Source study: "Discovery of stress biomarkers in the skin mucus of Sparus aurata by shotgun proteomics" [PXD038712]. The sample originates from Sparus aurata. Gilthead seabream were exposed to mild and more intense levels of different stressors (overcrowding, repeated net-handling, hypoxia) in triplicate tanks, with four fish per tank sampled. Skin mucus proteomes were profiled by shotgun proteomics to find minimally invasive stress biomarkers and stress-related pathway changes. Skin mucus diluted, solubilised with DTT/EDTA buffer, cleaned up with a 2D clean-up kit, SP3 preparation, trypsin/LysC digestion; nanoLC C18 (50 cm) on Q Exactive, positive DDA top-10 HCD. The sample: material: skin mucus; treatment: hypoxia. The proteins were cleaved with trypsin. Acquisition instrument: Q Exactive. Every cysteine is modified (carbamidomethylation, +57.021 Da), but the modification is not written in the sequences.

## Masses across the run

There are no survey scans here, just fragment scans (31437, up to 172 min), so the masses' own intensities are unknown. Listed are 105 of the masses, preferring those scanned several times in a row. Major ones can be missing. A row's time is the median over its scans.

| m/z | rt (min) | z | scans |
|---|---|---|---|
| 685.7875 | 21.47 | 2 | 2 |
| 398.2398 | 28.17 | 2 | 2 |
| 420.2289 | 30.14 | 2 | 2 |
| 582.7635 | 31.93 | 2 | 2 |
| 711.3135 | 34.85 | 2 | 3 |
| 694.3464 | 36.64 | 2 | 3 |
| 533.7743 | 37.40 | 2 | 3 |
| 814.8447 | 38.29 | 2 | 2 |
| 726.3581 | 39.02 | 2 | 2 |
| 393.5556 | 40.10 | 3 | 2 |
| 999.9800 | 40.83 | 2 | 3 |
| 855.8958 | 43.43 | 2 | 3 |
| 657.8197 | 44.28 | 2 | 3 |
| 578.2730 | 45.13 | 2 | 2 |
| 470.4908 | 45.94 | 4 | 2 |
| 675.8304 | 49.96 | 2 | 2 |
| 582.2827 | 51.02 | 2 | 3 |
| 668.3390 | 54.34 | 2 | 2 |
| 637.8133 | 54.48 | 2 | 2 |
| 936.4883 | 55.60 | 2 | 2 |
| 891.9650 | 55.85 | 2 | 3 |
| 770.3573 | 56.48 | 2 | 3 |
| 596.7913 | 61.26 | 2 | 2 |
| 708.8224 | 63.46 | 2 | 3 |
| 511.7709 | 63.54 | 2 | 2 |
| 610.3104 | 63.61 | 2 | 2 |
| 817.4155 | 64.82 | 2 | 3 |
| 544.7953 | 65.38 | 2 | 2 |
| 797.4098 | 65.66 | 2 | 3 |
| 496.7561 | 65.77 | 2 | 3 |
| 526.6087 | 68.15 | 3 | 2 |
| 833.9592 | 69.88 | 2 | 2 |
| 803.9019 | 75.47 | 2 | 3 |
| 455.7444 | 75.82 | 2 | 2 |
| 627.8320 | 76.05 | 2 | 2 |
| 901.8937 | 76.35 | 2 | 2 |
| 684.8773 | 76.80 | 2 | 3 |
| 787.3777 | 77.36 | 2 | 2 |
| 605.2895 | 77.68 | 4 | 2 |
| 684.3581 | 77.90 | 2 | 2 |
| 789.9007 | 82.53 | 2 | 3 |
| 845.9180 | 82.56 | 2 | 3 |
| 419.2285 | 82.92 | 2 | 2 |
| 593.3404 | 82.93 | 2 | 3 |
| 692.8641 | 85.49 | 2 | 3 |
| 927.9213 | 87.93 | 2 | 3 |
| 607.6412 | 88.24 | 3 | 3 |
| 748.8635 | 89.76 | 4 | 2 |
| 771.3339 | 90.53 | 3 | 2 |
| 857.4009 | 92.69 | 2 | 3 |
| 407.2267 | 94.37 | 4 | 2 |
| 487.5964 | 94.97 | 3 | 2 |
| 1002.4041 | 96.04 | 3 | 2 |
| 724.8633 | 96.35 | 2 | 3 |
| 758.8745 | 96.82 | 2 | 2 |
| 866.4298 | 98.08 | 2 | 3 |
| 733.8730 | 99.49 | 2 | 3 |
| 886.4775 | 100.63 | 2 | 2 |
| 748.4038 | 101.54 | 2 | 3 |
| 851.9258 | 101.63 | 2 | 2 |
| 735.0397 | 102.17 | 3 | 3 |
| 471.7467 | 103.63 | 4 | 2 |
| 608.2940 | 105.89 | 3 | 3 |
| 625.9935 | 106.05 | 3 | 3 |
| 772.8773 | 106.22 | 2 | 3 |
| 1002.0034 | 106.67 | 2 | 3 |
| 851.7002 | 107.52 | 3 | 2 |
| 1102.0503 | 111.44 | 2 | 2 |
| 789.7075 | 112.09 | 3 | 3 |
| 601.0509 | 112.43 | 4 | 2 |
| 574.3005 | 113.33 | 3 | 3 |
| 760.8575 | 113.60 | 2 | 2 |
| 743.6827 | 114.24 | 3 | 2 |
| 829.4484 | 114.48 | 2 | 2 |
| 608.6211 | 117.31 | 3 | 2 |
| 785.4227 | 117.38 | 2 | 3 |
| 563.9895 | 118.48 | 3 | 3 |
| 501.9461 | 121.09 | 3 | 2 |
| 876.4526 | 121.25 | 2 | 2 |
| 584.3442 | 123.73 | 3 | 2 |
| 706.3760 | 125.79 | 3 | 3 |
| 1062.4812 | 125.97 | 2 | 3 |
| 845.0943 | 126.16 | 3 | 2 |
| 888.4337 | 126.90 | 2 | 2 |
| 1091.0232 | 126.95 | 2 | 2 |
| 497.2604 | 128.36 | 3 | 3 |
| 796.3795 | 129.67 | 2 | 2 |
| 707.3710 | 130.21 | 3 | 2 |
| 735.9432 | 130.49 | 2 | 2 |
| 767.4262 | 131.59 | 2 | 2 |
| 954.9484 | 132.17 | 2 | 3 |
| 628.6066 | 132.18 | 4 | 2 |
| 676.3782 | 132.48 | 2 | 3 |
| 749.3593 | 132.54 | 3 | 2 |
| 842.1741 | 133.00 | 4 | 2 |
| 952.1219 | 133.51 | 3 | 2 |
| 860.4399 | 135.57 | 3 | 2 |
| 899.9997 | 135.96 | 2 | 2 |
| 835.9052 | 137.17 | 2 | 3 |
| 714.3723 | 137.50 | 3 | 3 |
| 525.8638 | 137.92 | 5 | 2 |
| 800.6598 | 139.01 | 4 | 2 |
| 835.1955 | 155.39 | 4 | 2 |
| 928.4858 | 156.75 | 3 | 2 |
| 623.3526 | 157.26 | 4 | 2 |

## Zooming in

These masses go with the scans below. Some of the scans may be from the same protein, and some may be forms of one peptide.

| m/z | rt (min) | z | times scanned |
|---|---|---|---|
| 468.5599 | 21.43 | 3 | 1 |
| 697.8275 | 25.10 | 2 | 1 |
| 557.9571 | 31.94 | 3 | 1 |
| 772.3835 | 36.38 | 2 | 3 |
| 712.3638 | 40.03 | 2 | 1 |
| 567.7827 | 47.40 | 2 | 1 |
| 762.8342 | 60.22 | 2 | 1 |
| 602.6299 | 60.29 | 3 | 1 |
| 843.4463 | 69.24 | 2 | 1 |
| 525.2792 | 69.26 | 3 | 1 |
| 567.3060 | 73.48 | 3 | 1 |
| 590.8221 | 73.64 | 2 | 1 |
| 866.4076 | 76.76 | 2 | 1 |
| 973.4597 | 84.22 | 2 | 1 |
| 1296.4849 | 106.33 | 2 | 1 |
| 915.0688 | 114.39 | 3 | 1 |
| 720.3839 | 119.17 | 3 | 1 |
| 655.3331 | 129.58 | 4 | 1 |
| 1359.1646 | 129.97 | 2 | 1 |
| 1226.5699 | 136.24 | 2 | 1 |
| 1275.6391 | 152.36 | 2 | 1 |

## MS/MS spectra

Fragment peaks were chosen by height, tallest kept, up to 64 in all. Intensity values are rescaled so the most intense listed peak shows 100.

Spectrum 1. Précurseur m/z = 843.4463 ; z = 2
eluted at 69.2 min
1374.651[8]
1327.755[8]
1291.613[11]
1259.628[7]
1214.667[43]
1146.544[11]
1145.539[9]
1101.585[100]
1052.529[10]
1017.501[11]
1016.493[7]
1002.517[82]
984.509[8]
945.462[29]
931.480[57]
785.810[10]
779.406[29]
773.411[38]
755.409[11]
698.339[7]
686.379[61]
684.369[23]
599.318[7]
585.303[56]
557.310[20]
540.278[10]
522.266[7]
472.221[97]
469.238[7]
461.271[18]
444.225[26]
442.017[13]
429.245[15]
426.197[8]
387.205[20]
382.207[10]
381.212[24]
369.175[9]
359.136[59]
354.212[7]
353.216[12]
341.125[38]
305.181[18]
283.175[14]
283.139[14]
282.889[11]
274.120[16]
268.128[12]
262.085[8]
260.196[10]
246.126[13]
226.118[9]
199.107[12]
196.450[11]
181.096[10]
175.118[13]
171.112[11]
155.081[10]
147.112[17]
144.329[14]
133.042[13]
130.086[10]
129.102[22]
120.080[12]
Match: PTCLIVASASPQGVSAK (almost certain)
Protein: Glutamine amidotransferase-like class 1 domain-containing protein 1 (gatd1, A0A671WGE7)
Ions assigned:
129.102 y1-H2O
130.086 y1-NH3
133.042 C(cam) immonium
147.112 y1
171.112 a2
181.096 b2-H2O
199.107 b2
226.118 int(PQ)
246.126 int(CL-CO)
262.085 int(TC)
274.120 int(CL)
283.139 int(PQG)
305.181 y3
341.125 b3-H2O
359.136 b3
382.207 int(PQGV)
387.205 y8^2+
444.225 a4
461.271 y5
469.238 int(PQGVS)
472.221 b4
540.278 int(PQGVSA)
557.310 a5
585.303 b5
684.369 b6
686.379 y7
755.409 b7
773.411 y8
931.480 y10
984.509 y11-H2O
1002.517 y11
1101.585 y12
1214.667 y13
1327.755 y14

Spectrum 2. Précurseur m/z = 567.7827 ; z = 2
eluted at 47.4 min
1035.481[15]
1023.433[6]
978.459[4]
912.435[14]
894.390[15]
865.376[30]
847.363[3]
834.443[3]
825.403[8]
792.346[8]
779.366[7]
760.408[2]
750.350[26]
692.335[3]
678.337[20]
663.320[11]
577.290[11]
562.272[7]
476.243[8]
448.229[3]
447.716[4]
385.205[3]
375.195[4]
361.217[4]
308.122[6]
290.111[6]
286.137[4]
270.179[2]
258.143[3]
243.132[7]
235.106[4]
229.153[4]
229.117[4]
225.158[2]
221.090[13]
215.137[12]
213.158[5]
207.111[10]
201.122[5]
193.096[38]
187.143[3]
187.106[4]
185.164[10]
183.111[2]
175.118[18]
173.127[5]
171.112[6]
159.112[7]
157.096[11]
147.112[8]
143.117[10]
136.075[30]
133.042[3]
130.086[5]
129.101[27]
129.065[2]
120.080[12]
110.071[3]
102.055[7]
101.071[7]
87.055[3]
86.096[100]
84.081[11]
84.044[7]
Match: VGLDSTNCLR (almost certain)
Protein: BRISC and BRCA1-A complex member 2 (BABAM2, A0A671TR96)
Ions assigned:
86.096 L/I immonium
87.055 N immonium
129.101 a2
133.042 C(cam) immonium
143.117 int(GL-CO)
157.096 b2
171.112 int(GL)
175.118 y1
201.122 int(LD-CO)
229.117 int(LD)
270.179 b3
286.137 int(GLD)
385.205 b4
448.229 y3
562.272 y4
663.320 y5
750.350 y6
847.363 b8
865.376 y7
978.459 y8
1035.481 y9

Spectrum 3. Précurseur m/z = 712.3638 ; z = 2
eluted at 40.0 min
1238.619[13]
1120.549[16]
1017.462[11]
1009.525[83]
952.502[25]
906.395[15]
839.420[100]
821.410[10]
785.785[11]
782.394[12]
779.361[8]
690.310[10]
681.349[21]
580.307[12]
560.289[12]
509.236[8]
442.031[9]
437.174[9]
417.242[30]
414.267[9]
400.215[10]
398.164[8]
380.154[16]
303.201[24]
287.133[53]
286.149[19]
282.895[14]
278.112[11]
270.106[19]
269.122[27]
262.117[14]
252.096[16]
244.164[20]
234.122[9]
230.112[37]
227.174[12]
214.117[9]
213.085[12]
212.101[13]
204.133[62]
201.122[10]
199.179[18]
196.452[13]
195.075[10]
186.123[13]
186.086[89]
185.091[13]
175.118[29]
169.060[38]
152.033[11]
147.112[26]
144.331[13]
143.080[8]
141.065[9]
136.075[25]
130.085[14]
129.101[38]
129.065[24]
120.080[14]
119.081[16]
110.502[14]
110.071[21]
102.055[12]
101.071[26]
Match: GQTQGLGTTYNVGK (almost certain)
Protein: Villin like (VILL, A0A671X078)
Ions assigned:
101.071 Q immonium
129.101 y1-H2O
130.085 y1-NH3
136.075 Y immonium
147.112 y1
169.060 b2-NH3
186.086 b2
186.123 y2-H2O
204.133 y2
212.101 int(QT-H2O)
214.117 int(NV)
230.112 int(QT)
269.122 b3-H2O
270.106 b3-NH3
278.112 int(YN)
287.133 b3
303.201 y3
398.164 b4-NH3
400.215 y4-NH3
417.242 y4
560.289 y11-H2O^2+
580.307 y5
681.349 y6
782.394 y7
821.410 y8-H2O
839.420 y8
952.502 y9
1009.525 y10
1120.549 y11-NH3
1238.619 y12

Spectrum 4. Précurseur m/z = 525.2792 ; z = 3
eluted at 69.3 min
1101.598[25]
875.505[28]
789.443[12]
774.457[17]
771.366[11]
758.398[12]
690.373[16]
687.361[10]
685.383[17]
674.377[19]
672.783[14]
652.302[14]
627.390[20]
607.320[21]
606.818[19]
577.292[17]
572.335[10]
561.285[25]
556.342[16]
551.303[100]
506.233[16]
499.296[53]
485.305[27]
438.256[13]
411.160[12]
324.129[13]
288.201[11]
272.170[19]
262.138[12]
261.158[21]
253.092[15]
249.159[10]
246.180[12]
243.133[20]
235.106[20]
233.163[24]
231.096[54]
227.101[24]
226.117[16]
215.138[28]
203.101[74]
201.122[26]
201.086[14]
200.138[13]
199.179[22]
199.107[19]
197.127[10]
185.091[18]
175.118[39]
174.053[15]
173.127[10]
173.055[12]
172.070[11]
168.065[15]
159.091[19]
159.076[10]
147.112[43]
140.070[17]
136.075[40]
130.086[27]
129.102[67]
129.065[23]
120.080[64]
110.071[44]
Match: TELEPETFKPNLR (almost certain)
Protein: Oxidation resistance protein 1 (OXR1, A0A671VIS8)
Ions assigned:
120.080 F immonium
175.118 y1
203.101 a2
231.096 b2
288.201 y2
438.256 y7^2+
499.296 y4
551.303 y9^2+
606.818 y10-H2O^2+
607.320 y10-H2O^2+ iso1
627.390 y5
774.457 y6
875.505 y7
1101.598 y9

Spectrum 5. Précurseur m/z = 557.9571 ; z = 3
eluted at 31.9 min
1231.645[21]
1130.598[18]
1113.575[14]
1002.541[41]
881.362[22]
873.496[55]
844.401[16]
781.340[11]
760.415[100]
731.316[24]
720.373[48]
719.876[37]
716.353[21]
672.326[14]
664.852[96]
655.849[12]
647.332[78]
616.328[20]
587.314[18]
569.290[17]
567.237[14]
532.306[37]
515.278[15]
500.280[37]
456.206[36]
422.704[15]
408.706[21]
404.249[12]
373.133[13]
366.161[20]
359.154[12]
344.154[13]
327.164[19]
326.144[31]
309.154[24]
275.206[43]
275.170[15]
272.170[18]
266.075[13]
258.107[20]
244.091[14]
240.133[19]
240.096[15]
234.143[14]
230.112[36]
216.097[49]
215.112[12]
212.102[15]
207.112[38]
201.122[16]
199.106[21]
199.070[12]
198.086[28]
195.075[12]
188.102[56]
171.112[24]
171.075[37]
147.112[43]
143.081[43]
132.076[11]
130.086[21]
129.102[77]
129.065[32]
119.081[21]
Match: NTQPTQEIIDQEKK (almost certain)
Protein: Thymosin beta (tmsb1, A0A671W855)
Ions assigned:
129.102 y1-H2O
130.086 y1-NH3
147.112 y1
171.112 int(PT-CO)
188.102 a2
198.086 b2-H2O
199.070 b2-NH3
199.106 int(PT)
212.102 int(TQ-H2O)
216.097 b2
230.112 int(TQ)
240.096 int(QE-H2O)
244.091 int(DQ)
258.107 int(QE)
275.206 y2
309.154 int(TQP-H2O)
326.144 b3-H2O
327.164 int(TQP)
344.154 b3
359.154 int(TQE)
373.133 int(DQE)
404.249 y3
456.206 int(PTQE)
515.278 y4-NH3
532.306 y4
569.290 int(PTQEI)
616.328 y10^2+
647.332 y5
655.849 y11-H2O^2+
664.852 y11^2+
719.876 y12-H2O^2+
720.373 y12-NH3^2+
760.415 y6
781.340 b7-H2O
873.496 y7
1002.541 y8
1113.575 y9-NH3
1130.598 y9
1231.645 y10

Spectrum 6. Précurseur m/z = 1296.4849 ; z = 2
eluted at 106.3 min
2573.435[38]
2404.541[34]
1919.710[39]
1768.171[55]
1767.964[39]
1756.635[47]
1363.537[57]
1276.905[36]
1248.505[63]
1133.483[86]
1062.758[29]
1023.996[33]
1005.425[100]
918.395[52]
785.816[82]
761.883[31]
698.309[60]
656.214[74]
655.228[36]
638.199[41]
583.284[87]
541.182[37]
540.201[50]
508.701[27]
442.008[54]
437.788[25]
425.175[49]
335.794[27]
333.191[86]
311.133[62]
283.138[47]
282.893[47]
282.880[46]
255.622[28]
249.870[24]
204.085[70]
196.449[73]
Match: QAGADDDYDDYDDGASGYDSYWK (highly likely)
Protein: Zinc finger protein 330 (ZNF330, A0A671V5H1)
Ions assigned:
311.133 b4-NH3
333.191 y2
425.175 b5-H2O
540.201 b6-H2O
541.182 b6-NH3
583.284 y4
655.228 b7-H2O
656.214 b7-NH3
698.309 y5
918.395 y7
1005.425 y8
1133.483 y10
1248.505 y11
1363.537 y12
1756.635 y15
1919.710 y16

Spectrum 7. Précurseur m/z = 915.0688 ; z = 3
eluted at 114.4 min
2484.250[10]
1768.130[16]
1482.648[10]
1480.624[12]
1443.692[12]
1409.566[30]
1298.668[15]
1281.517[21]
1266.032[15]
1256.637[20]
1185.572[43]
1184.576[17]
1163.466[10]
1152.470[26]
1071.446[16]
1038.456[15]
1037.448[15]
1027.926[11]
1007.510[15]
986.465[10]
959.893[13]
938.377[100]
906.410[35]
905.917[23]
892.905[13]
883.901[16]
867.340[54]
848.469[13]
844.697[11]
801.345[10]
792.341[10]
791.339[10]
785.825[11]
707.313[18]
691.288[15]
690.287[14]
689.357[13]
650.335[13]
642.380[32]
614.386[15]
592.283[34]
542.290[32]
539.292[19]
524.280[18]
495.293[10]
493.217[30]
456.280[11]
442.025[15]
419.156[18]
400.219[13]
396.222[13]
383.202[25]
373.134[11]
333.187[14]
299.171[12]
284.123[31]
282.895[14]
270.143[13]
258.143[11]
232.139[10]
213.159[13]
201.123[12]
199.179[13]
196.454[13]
Match: TGLQAAPADLCYAGAEDVACDVCTGR selected as M+2 (almost certain)
Protein: Tripartite motif-containing protein 16-like (A0A671TRN1)
Ions assigned:
232.139 y2
284.123 int(PAD)
299.171 int(GLQ)
333.187 y3
373.134 int(GAED)
400.219 b4
493.217 y4
524.280 b6-H2O
542.290 b6
592.283 y5
690.287 y6-NH3
691.288 y6-NH3 iso1
707.313 y6
867.340 y7
938.377 y8
1037.448 y9
1038.456 y9 iso1
1152.470 y10
1281.517 y11
1409.566 y13
1480.624 y14

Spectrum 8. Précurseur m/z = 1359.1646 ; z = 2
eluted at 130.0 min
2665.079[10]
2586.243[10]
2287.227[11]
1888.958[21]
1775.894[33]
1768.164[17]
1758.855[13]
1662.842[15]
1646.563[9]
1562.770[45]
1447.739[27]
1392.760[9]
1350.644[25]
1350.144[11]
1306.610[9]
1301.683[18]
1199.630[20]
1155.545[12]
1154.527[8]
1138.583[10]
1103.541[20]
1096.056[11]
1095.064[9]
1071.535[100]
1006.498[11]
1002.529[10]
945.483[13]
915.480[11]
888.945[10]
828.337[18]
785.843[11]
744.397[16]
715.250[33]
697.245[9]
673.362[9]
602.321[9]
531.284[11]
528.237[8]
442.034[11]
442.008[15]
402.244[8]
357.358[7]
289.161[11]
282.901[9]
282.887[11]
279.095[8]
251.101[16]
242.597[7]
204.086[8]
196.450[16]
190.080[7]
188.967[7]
Match: not identified

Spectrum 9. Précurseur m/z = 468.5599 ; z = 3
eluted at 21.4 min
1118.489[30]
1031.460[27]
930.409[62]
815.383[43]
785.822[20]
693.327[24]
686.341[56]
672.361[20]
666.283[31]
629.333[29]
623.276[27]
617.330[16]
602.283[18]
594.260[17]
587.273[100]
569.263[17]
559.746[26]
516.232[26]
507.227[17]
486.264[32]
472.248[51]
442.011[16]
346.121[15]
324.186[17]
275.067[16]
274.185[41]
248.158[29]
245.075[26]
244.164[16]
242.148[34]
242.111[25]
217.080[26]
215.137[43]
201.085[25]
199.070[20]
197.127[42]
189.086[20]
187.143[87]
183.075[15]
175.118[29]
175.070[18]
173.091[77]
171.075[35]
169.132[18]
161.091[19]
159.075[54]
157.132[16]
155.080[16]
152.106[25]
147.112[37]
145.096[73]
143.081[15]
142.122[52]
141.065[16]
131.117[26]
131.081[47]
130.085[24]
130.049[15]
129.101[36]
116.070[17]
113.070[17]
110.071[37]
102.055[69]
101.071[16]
Match: LTASTDEVDSHTK (almost certain)
Protein: DNA-dependent protein kinase catalytic subunit (PRKDC, A0A671UDM0)
Ions assigned:
102.055 E immonium
110.071 H immonium
116.070 y2-NH3^2+
129.101 y1-H2O
130.085 y1-NH3
147.112 y1
187.143 a2
197.127 b2-H2O
215.137 b2
248.158 y2
346.121 int(TDE)
472.248 y4
507.227 y9-H2O^2+
516.232 y9^2+
559.746 y10^2+
569.263 y5-H2O
587.273 y5
686.341 y6
815.383 y7
930.409 y8
1031.460 y9
1118.489 y10

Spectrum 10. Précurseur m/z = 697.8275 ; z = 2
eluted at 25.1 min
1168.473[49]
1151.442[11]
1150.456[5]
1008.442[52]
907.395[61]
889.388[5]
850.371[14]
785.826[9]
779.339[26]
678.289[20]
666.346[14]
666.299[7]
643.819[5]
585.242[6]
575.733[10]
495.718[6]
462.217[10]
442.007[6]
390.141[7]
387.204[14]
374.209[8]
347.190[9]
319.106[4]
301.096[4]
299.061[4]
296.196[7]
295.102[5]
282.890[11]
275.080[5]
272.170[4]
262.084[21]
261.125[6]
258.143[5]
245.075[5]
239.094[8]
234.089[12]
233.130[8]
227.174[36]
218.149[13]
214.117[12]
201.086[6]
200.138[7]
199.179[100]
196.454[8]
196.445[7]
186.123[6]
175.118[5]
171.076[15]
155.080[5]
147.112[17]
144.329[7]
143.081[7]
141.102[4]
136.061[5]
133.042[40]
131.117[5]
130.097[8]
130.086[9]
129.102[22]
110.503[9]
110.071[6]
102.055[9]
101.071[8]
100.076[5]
Match: IICTGATSEDEAK (almost certain)
Protein: TATA box-binding protein-like 1 (TBPL1, A0A671WEZ1)
Ions assigned:
102.055 E immonium
129.102 y1-H2O
130.086 y1-NH3
133.042 C(cam) immonium
147.112 y1
199.179 a2
200.138 y2-H2O
201.086 int(EA)
218.149 y2
227.174 b2
234.089 int(CT-CO)
245.075 int(ED)
262.084 int(CT)
301.096 int(CTG-H2O)
319.106 int(CTG)
347.190 y3
387.204 b3
390.141 int(CTGA)
462.217 y4
495.718 y10-H2O^2+
575.733 y11-H2O^2+
678.289 y6
779.339 y7
850.371 y8
889.388 y9-H2O
907.395 y9
1008.442 y10
1150.456 y11-H2O
1151.442 y11-NH3
1168.473 y11

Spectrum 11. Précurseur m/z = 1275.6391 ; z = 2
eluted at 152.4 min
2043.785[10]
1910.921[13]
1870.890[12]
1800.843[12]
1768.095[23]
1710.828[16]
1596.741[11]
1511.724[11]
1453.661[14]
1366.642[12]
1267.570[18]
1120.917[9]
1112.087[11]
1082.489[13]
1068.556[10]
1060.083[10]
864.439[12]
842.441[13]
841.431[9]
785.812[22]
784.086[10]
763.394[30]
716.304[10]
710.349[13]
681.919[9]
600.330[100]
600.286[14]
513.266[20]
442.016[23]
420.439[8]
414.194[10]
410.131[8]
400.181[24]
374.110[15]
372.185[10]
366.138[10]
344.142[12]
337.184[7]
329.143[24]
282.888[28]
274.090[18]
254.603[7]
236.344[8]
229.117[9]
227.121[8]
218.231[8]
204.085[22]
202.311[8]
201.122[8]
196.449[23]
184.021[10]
Match: DVNALSQILTDTCAALTYPLENK (highly likely)
Protein: Ecm29 proteasome adaptor and scaffold (ECPAS, A0A671YKB3)
Ions assigned:
329.143 b3
372.185 y3-H2O
400.181 b4
513.266 b5
600.286 b6
600.330 y5
710.349 b7-H2O
763.394 y6
841.431 b8
864.439 y7
1596.741 y14
Likely co-fragmented peptide: SPNSLHYMSPDGLNQYLSALWSVGQVVQDYDTDK [z=3] - y9 1082.489, y11 1267.570, y12 1366.642, y13 1453.661

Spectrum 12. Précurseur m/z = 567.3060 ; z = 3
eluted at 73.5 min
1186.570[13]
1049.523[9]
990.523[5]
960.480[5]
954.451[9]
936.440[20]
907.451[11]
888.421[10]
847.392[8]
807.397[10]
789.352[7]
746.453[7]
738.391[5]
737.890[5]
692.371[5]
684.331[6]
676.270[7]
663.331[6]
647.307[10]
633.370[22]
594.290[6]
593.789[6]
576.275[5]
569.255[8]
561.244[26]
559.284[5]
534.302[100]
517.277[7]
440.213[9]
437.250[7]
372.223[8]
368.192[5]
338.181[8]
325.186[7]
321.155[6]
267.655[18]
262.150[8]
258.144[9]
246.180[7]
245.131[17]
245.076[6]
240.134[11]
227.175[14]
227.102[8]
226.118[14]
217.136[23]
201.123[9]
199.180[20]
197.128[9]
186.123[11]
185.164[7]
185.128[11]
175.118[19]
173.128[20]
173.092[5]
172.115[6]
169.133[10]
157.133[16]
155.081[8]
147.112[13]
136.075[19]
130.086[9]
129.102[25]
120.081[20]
Match: EAGKPQVDEIVPVYR (almost certain)
Protein: Golgi resident protein GCP60 (ACBD3, A0A671XDN2)
Ions assigned:
136.075 Y immonium
173.092 a2
175.118 y1
267.655 y4^2+
321.155 y2-NH3
325.186 int(PQV)
338.181 y2
368.192 b4-H2O
437.250 y3
440.213 int(PQVD)
517.277 y4-NH3
534.302 y4
569.255 int(PQVDE)
594.290 b6-NH3
633.370 y5
692.371 b7-H2O
746.453 y6
807.397 b8-H2O
936.440 b9-H2O
954.451 b9
990.523 y8
1049.523 b10-H2O
Likely co-fragmented peptide: LAGSIAPEIYGHEDVK [z=3] - y1 147.112, b2 185.128, y2 246.180, y6 684.331, y7 847.392, y8 960.480, y10 1186.570

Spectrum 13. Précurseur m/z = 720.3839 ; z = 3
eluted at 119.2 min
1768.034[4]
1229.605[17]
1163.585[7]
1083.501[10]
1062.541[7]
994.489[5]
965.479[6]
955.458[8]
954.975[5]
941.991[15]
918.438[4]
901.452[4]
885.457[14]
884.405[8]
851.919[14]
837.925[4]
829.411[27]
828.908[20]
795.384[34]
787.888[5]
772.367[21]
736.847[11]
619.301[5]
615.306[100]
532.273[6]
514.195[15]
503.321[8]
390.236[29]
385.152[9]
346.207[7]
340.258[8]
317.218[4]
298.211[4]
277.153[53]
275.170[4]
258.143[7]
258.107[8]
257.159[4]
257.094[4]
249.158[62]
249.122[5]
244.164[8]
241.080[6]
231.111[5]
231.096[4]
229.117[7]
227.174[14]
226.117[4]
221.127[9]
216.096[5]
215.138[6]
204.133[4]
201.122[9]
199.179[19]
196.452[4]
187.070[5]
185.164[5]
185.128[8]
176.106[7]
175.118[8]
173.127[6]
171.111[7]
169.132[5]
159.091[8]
Match: YLLLLAAGDPREEVSGEAQK (almost certain)
Protein: Ecm29 proteasome adaptor and scaffold (ECPAS, A0A671YKB3)
Ions assigned:
185.128 int(LA)
187.070 int(GE)
199.179 int(LL-CO)
201.122 int(EV-CO)
227.174 int(LL)
229.117 int(EV)
249.158 a2
257.159 y2-H2O
258.107 int(GEA)
258.143 y2-NH3
275.170 y2
277.153 b2
298.211 int(LLA)
340.258 int(LLL)
346.207 y3
390.236 b3
503.321 b4
532.273 y5
615.306 y11^2+
619.301 y6
736.847 y14^2+
772.367 y15^2+
828.908 y16^2+
829.411 y16^2+ iso1
885.457 y17^2+
941.991 y18^2+
1229.605 y11

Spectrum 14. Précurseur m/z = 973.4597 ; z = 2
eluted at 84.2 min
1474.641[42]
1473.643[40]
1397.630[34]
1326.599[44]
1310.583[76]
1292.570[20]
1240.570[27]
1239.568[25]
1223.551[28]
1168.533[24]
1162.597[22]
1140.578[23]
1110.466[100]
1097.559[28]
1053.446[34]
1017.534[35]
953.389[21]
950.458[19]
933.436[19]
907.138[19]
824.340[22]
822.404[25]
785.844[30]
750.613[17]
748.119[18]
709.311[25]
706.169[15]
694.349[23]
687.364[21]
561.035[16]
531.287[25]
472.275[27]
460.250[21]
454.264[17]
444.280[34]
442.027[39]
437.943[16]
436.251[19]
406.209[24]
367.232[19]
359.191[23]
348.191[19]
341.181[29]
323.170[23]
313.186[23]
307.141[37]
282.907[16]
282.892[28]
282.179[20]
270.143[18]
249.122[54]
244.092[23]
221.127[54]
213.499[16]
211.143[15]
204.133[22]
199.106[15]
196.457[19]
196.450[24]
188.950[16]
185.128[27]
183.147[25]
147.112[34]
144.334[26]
Match: TFVSNASASMQQYAQQGK (almost certain)
Protein: Oxidation resistance protein 1 (OXR1, A0A671VIS8)
Ions assigned:
147.112 y1
204.133 y2
221.127 a2
249.122 b2
348.191 b3
460.250 y4
531.287 y5
694.349 y6
822.404 y7
933.436 y8-NH3
950.458 y8
1168.533 y10
1239.568 y11
1240.570 y11 iso1
1326.599 y12
1397.630 y13
Likely co-fragmented peptide: IASSLYSLGTQDSTDVCK [z=2] - b2 185.128, y2 307.141, b4 359.191, y3 406.209, b5 472.275, y6 709.311, y7 824.340, y9 1053.446, y10 1110.466, y11 1223.551, y12 1310.583, y13 1473.643

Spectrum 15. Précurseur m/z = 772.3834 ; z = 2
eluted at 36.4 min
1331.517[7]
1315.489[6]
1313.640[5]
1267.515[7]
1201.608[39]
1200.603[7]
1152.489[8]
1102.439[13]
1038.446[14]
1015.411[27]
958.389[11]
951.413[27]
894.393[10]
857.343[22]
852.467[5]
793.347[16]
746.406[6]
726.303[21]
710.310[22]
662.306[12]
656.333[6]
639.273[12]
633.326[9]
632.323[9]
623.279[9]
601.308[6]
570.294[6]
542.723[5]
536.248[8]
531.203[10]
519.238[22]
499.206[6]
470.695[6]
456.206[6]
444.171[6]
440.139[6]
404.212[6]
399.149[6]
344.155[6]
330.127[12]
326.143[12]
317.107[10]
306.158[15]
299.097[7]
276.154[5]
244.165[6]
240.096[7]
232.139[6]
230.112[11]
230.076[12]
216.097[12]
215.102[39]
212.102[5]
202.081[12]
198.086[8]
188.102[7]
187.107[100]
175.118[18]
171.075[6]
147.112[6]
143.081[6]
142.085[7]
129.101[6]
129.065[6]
Against scan 5, the neutral mass is about 128.10 Da lighter. The peaks in common include scan 5's b2, b3 and y1. Shifted by that mass: that scan's y3 to 276.154 (y2 here), y4 to 404.212 (y3 here), y5 to 519.238 (y4 here), y6 to 632.323 (y5 here).
Match: NTQPTQEIIDQEK (highly likely)
Protein: Thymosin beta (tmsb1, A0A671W855)
Ions assigned:
129.101 y1-H2O
147.112 y1
188.102 a2
198.086 b2-H2O
216.097 b2
276.154 y2
326.143 b3-H2O
344.155 b3
404.212 y3
519.238 y4
632.323 y5
1200.603 y10
Likely co-fragmented peptide: DVDNSGTM(+15.99)SSTEMR [z=2] - y1 175.118, b2 215.102, y2 306.158, b3 330.127, b4 444.171, b5 531.203, y4 536.248, y5 623.279, y6 710.310, y7 857.343, y8 958.389, y9 1015.411, y10 1102.439, y12 1331.517

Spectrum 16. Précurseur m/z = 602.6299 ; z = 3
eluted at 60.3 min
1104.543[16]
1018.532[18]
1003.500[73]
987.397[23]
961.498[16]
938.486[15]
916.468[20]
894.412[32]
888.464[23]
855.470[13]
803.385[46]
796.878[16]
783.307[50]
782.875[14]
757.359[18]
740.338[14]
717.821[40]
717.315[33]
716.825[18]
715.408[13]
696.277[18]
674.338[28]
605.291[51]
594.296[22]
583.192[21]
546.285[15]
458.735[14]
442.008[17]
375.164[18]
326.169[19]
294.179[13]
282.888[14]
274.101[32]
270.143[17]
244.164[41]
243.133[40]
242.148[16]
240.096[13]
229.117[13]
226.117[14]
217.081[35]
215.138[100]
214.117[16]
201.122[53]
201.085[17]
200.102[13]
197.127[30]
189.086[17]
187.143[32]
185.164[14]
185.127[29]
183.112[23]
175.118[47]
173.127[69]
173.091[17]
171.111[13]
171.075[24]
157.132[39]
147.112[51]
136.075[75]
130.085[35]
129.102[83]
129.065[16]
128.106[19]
Match: ELIQQYHHYQYQR (highly likely)
Protein: BRISC and BRCA1-A complex member 2 (BABAM2, A0A671TR96)
Ions assigned:
136.075 Y immonium
175.118 y1
215.138 a2
243.133 b2
594.296 y4
717.315 y10-NH3^2+
717.821 y10-NH3^2+ iso1
740.338 y5-NH3
757.359 y5
894.412 y6

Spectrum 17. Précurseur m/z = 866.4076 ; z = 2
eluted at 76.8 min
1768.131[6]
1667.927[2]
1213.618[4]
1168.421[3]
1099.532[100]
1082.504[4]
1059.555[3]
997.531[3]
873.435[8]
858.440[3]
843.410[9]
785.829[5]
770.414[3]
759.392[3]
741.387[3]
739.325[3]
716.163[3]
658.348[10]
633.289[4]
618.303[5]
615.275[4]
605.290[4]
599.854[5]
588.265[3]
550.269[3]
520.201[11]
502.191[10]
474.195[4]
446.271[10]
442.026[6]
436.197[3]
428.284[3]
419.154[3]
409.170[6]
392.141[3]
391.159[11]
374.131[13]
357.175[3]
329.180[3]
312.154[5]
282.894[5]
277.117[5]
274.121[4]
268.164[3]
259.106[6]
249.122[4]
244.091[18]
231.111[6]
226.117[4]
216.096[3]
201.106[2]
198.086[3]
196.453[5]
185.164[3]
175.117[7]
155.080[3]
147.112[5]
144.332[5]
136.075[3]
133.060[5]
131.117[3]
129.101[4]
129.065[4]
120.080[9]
Match: EFDQIPENTPDVATR (highly likely)
Protein: Apoptosis facilitator Bcl-2-like protein 14 (bcl2l14, A0A671X9T3)
Ions assigned:
120.080 F immonium
175.117 y1
198.086 int(NT-H2O)
216.096 int(NT)
244.091 int(DQ)
249.122 a2
259.106 b2-H2O
277.117 b2
312.154 int(PDV)
357.175 int(DQI)
374.131 b3-H2O
391.159 int(FDQ)
392.141 b3
446.271 y4
502.191 b4-H2O
520.201 b4
550.269 y10^2+
605.290 a5
615.275 b5-H2O
633.289 b5
658.348 y6
741.387 y7-H2O
759.392 y7
873.435 y8
1082.504 y10-NH3
1099.532 y10

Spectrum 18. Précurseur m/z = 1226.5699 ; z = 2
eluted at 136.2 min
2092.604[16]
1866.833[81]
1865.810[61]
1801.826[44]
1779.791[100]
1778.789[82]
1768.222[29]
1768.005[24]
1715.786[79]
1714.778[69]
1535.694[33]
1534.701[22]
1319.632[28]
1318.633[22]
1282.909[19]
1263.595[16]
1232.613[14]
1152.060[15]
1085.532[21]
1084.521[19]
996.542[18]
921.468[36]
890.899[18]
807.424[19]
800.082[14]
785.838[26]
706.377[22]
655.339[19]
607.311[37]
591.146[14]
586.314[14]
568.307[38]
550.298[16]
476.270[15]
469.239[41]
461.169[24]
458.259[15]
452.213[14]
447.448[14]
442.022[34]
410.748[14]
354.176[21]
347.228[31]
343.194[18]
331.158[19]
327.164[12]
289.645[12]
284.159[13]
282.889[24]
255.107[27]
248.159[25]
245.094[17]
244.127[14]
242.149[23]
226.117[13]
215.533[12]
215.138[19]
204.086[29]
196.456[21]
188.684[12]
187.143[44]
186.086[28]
Match: TLQGSVSPM(+15.99)TDSFYNTVMEVTK selected as M+1 (highly likely)
Protein: Apolipoprotein A-I (apoa1, O42175)
Ions assigned:
187.143 a2
215.138 b2
226.117 int(GSV-H2O)
244.127 int(GSV)
248.159 y2
284.159 int(VSP)
331.158 int(GSVS)
343.194 b3
347.228 y3
458.259 y4-H2O
461.169 int(PM(+15.99)TD)
469.239 b5-H2O
476.270 y4
568.307 b6-H2O
586.314 b6
607.311 y5
655.339 b7-H2O
706.377 y6
807.424 y7
921.468 y8
1084.521 y9
1085.532 y9 iso1
1318.633 y11
1319.632 y11 iso1
1534.701 y13
1535.694 y13 iso1
1778.789 y15
1779.791 y15 iso1
1801.826 y16-CH4SO
1865.810 y16

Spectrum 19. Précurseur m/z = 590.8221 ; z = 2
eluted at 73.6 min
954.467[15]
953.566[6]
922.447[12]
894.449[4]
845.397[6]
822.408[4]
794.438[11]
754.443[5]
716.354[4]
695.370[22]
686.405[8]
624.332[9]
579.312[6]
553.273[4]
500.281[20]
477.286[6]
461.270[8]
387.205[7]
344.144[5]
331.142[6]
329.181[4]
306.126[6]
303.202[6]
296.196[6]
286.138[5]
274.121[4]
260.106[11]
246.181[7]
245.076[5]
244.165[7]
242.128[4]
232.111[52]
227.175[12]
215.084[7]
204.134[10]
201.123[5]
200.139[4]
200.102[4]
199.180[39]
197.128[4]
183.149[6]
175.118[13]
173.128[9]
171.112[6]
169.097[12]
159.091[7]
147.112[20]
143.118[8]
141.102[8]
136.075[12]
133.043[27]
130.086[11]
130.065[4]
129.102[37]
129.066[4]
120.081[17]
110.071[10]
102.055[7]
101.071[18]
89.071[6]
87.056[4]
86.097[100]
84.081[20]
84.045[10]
Match: LLCVAYSAVGK (almost certain)
Protein: Ecm29 proteasome adaptor and scaffold (ECPAS, A0A671YKB3)
Ions assigned:
84.081 K-NH3 immonium
86.097 L/I immonium
129.102 y1-H2O
130.086 y1-NH3
133.043 C(cam) immonium
136.075 Y immonium
147.112 y1
199.180 a2
204.134 y2
227.175 b2
303.202 y3
331.142 int(CVA)
387.205 b3
461.270 y5
624.332 y6
695.370 y7
794.438 y8
954.467 y9

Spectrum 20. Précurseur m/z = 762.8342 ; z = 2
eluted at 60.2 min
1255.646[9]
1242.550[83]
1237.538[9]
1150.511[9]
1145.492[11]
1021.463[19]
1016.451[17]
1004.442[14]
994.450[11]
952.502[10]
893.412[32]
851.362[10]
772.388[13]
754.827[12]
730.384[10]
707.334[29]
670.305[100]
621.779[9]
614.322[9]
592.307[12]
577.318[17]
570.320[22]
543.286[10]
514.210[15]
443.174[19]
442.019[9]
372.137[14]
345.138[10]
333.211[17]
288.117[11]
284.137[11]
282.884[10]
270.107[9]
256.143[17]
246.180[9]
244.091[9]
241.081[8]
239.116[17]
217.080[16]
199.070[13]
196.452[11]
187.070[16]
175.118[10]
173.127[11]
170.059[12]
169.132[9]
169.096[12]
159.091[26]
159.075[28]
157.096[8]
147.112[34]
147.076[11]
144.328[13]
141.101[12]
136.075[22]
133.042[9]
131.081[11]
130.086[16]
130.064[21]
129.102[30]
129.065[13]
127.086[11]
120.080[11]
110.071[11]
Match: TGESEQWDCVSVK (almost certain)
Protein: Ecm29 proteasome adaptor and scaffold (ECPAS, A0A671YKB3)
Ions assigned:
129.102 y1-H2O
130.086 y1-NH3
131.081 a2
133.042 C(cam) immonium
147.112 y1
159.075 b2
159.091 W immonium
246.180 y2
270.107 b3-H2O
288.117 b3
333.211 y3
345.138 int(SEQ)
592.307 y5
707.334 y6
893.412 y7
1004.442 y8-NH3
1021.463 y8
1150.511 y9
1237.538 y10
Likely co-fragmented peptide: WPPEEDASAPEAAR [z=2] - y1 175.118, b2 284.137, y5 543.286, y6 614.322, y8 772.388, y10 1016.451, y11 1145.492, y12 1242.550

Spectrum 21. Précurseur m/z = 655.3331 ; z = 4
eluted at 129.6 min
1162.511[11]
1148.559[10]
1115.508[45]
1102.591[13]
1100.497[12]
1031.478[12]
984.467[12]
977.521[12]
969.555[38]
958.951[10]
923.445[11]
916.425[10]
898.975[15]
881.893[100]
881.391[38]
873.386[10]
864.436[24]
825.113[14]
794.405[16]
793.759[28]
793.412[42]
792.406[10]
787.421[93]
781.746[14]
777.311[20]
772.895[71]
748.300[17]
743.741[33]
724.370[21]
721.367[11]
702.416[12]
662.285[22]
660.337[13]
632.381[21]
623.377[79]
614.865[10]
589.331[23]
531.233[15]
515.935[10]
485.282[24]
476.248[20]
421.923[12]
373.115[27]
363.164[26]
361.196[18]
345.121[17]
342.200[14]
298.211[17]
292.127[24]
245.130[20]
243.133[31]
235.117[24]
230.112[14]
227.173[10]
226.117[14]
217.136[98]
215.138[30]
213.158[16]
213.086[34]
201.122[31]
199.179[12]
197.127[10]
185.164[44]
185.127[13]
Match: YQALLIPDCPGALNDLAHSGSLHR (highly likely)
Protein: Glutamine amidotransferase-like class 1 domain-containing protein 1 (gatd1, A0A671WGE7)
Ions assigned:
292.127 b2
363.164 b3
476.248 b4
589.331 b5
660.337 y12^2+
702.416 b6
724.370 y14^2+
772.895 y15^2+
864.436 y8
958.951 y18^2+
977.521 y9

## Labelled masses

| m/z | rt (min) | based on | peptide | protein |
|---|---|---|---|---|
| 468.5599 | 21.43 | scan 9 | LTASTDEVDSHTK | PRKDC |
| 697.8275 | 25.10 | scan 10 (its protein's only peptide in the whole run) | IICTGATSEDEAK | TBPL1 (rests on one peptide) |
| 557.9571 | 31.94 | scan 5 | NTQPTQEIIDQEKK | tmsb1 |
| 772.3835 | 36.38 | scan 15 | NTQPTQEIIDQEK | tmsb1 |
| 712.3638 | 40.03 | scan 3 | GQTQGLGTTYNVGK | VILL |
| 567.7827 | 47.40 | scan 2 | VGLDSTNCLR | BABAM2 |
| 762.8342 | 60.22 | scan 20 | TGESEQWDCVSVK | ECPAS |
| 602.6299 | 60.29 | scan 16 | ELIQQYHHYQYQR | BABAM2 |
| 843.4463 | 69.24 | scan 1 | PTCLIVASASPQGVSAK | gatd1 |
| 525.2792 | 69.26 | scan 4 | TELEPETFKPNLR | OXR1 |
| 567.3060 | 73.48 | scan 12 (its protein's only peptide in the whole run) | EAGKPQVDEIVPVYR | ACBD3 (rests on one peptide) |
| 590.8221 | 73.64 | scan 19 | LLCVAYSAVGK | ECPAS |
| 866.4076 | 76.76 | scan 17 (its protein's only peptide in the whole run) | EFDQIPENTPDVATR | bcl2l14 (rests on one peptide) |
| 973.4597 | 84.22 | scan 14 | TFVSNASASMQQYAQQGK | OXR1 |
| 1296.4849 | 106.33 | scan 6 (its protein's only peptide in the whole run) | QAGADDDYDDYDDGASGYDSYWK | ZNF330 (rests on one peptide) |
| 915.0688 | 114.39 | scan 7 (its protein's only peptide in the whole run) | TGLQAAPADLCYAGAEDVACDVCTGR selected as M+2 | Tripartite motif-containing protein 16-like (A0A671TRN1) (rests on one peptide) |
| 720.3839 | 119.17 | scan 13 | YLLLLAAGDPREEVSGEAQK | ECPAS |
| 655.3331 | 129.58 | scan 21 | YQALLIPDCPGALNDLAHSGSLHR | gatd1 |
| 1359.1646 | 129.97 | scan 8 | unknown | - |
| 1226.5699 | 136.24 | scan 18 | TLQGSVSPM(+15.99)TDSFYNTVMEVTK selected as M+1 | apoa1 |
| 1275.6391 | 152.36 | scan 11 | DVNALSQILTDTCAALTYPLENK | ECPAS |

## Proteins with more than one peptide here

- Scans 1 and 21: 2 peptides of Glutamine amidotransferase-like class 1 domain-containing protein 1 (gatd1, A0A671WGE7). These scans cover residues 5-21 and 81-104 of its 213 residues.
- Scans 2 and 16: 2 peptides of BRISC and BRCA1-A complex member 2 (BABAM2, A0A671TR96). These scans cover residues 40-49 and 132-144 of its 396 residues.
- Scans 4 and 14: 2 peptides of Oxidation resistance protein 1 (OXR1, A0A671VIS8). These scans cover residues 538-555 and 666-678 of its 843 residues.
- Scans 5 and 15: 2 peptides of Thymosin beta (tmsb1, A0A671W855). These scans cover residues 35-48 of its 55 residues.
- Scans 11, 13, 19 and 20: 4 peptides of Ecm29 proteasome adaptor and scaffold (ECPAS, A0A671YKB3). These scans cover residues 410-420, 512-531, 1758-1780 and 1800-1812 of its 1847 residues.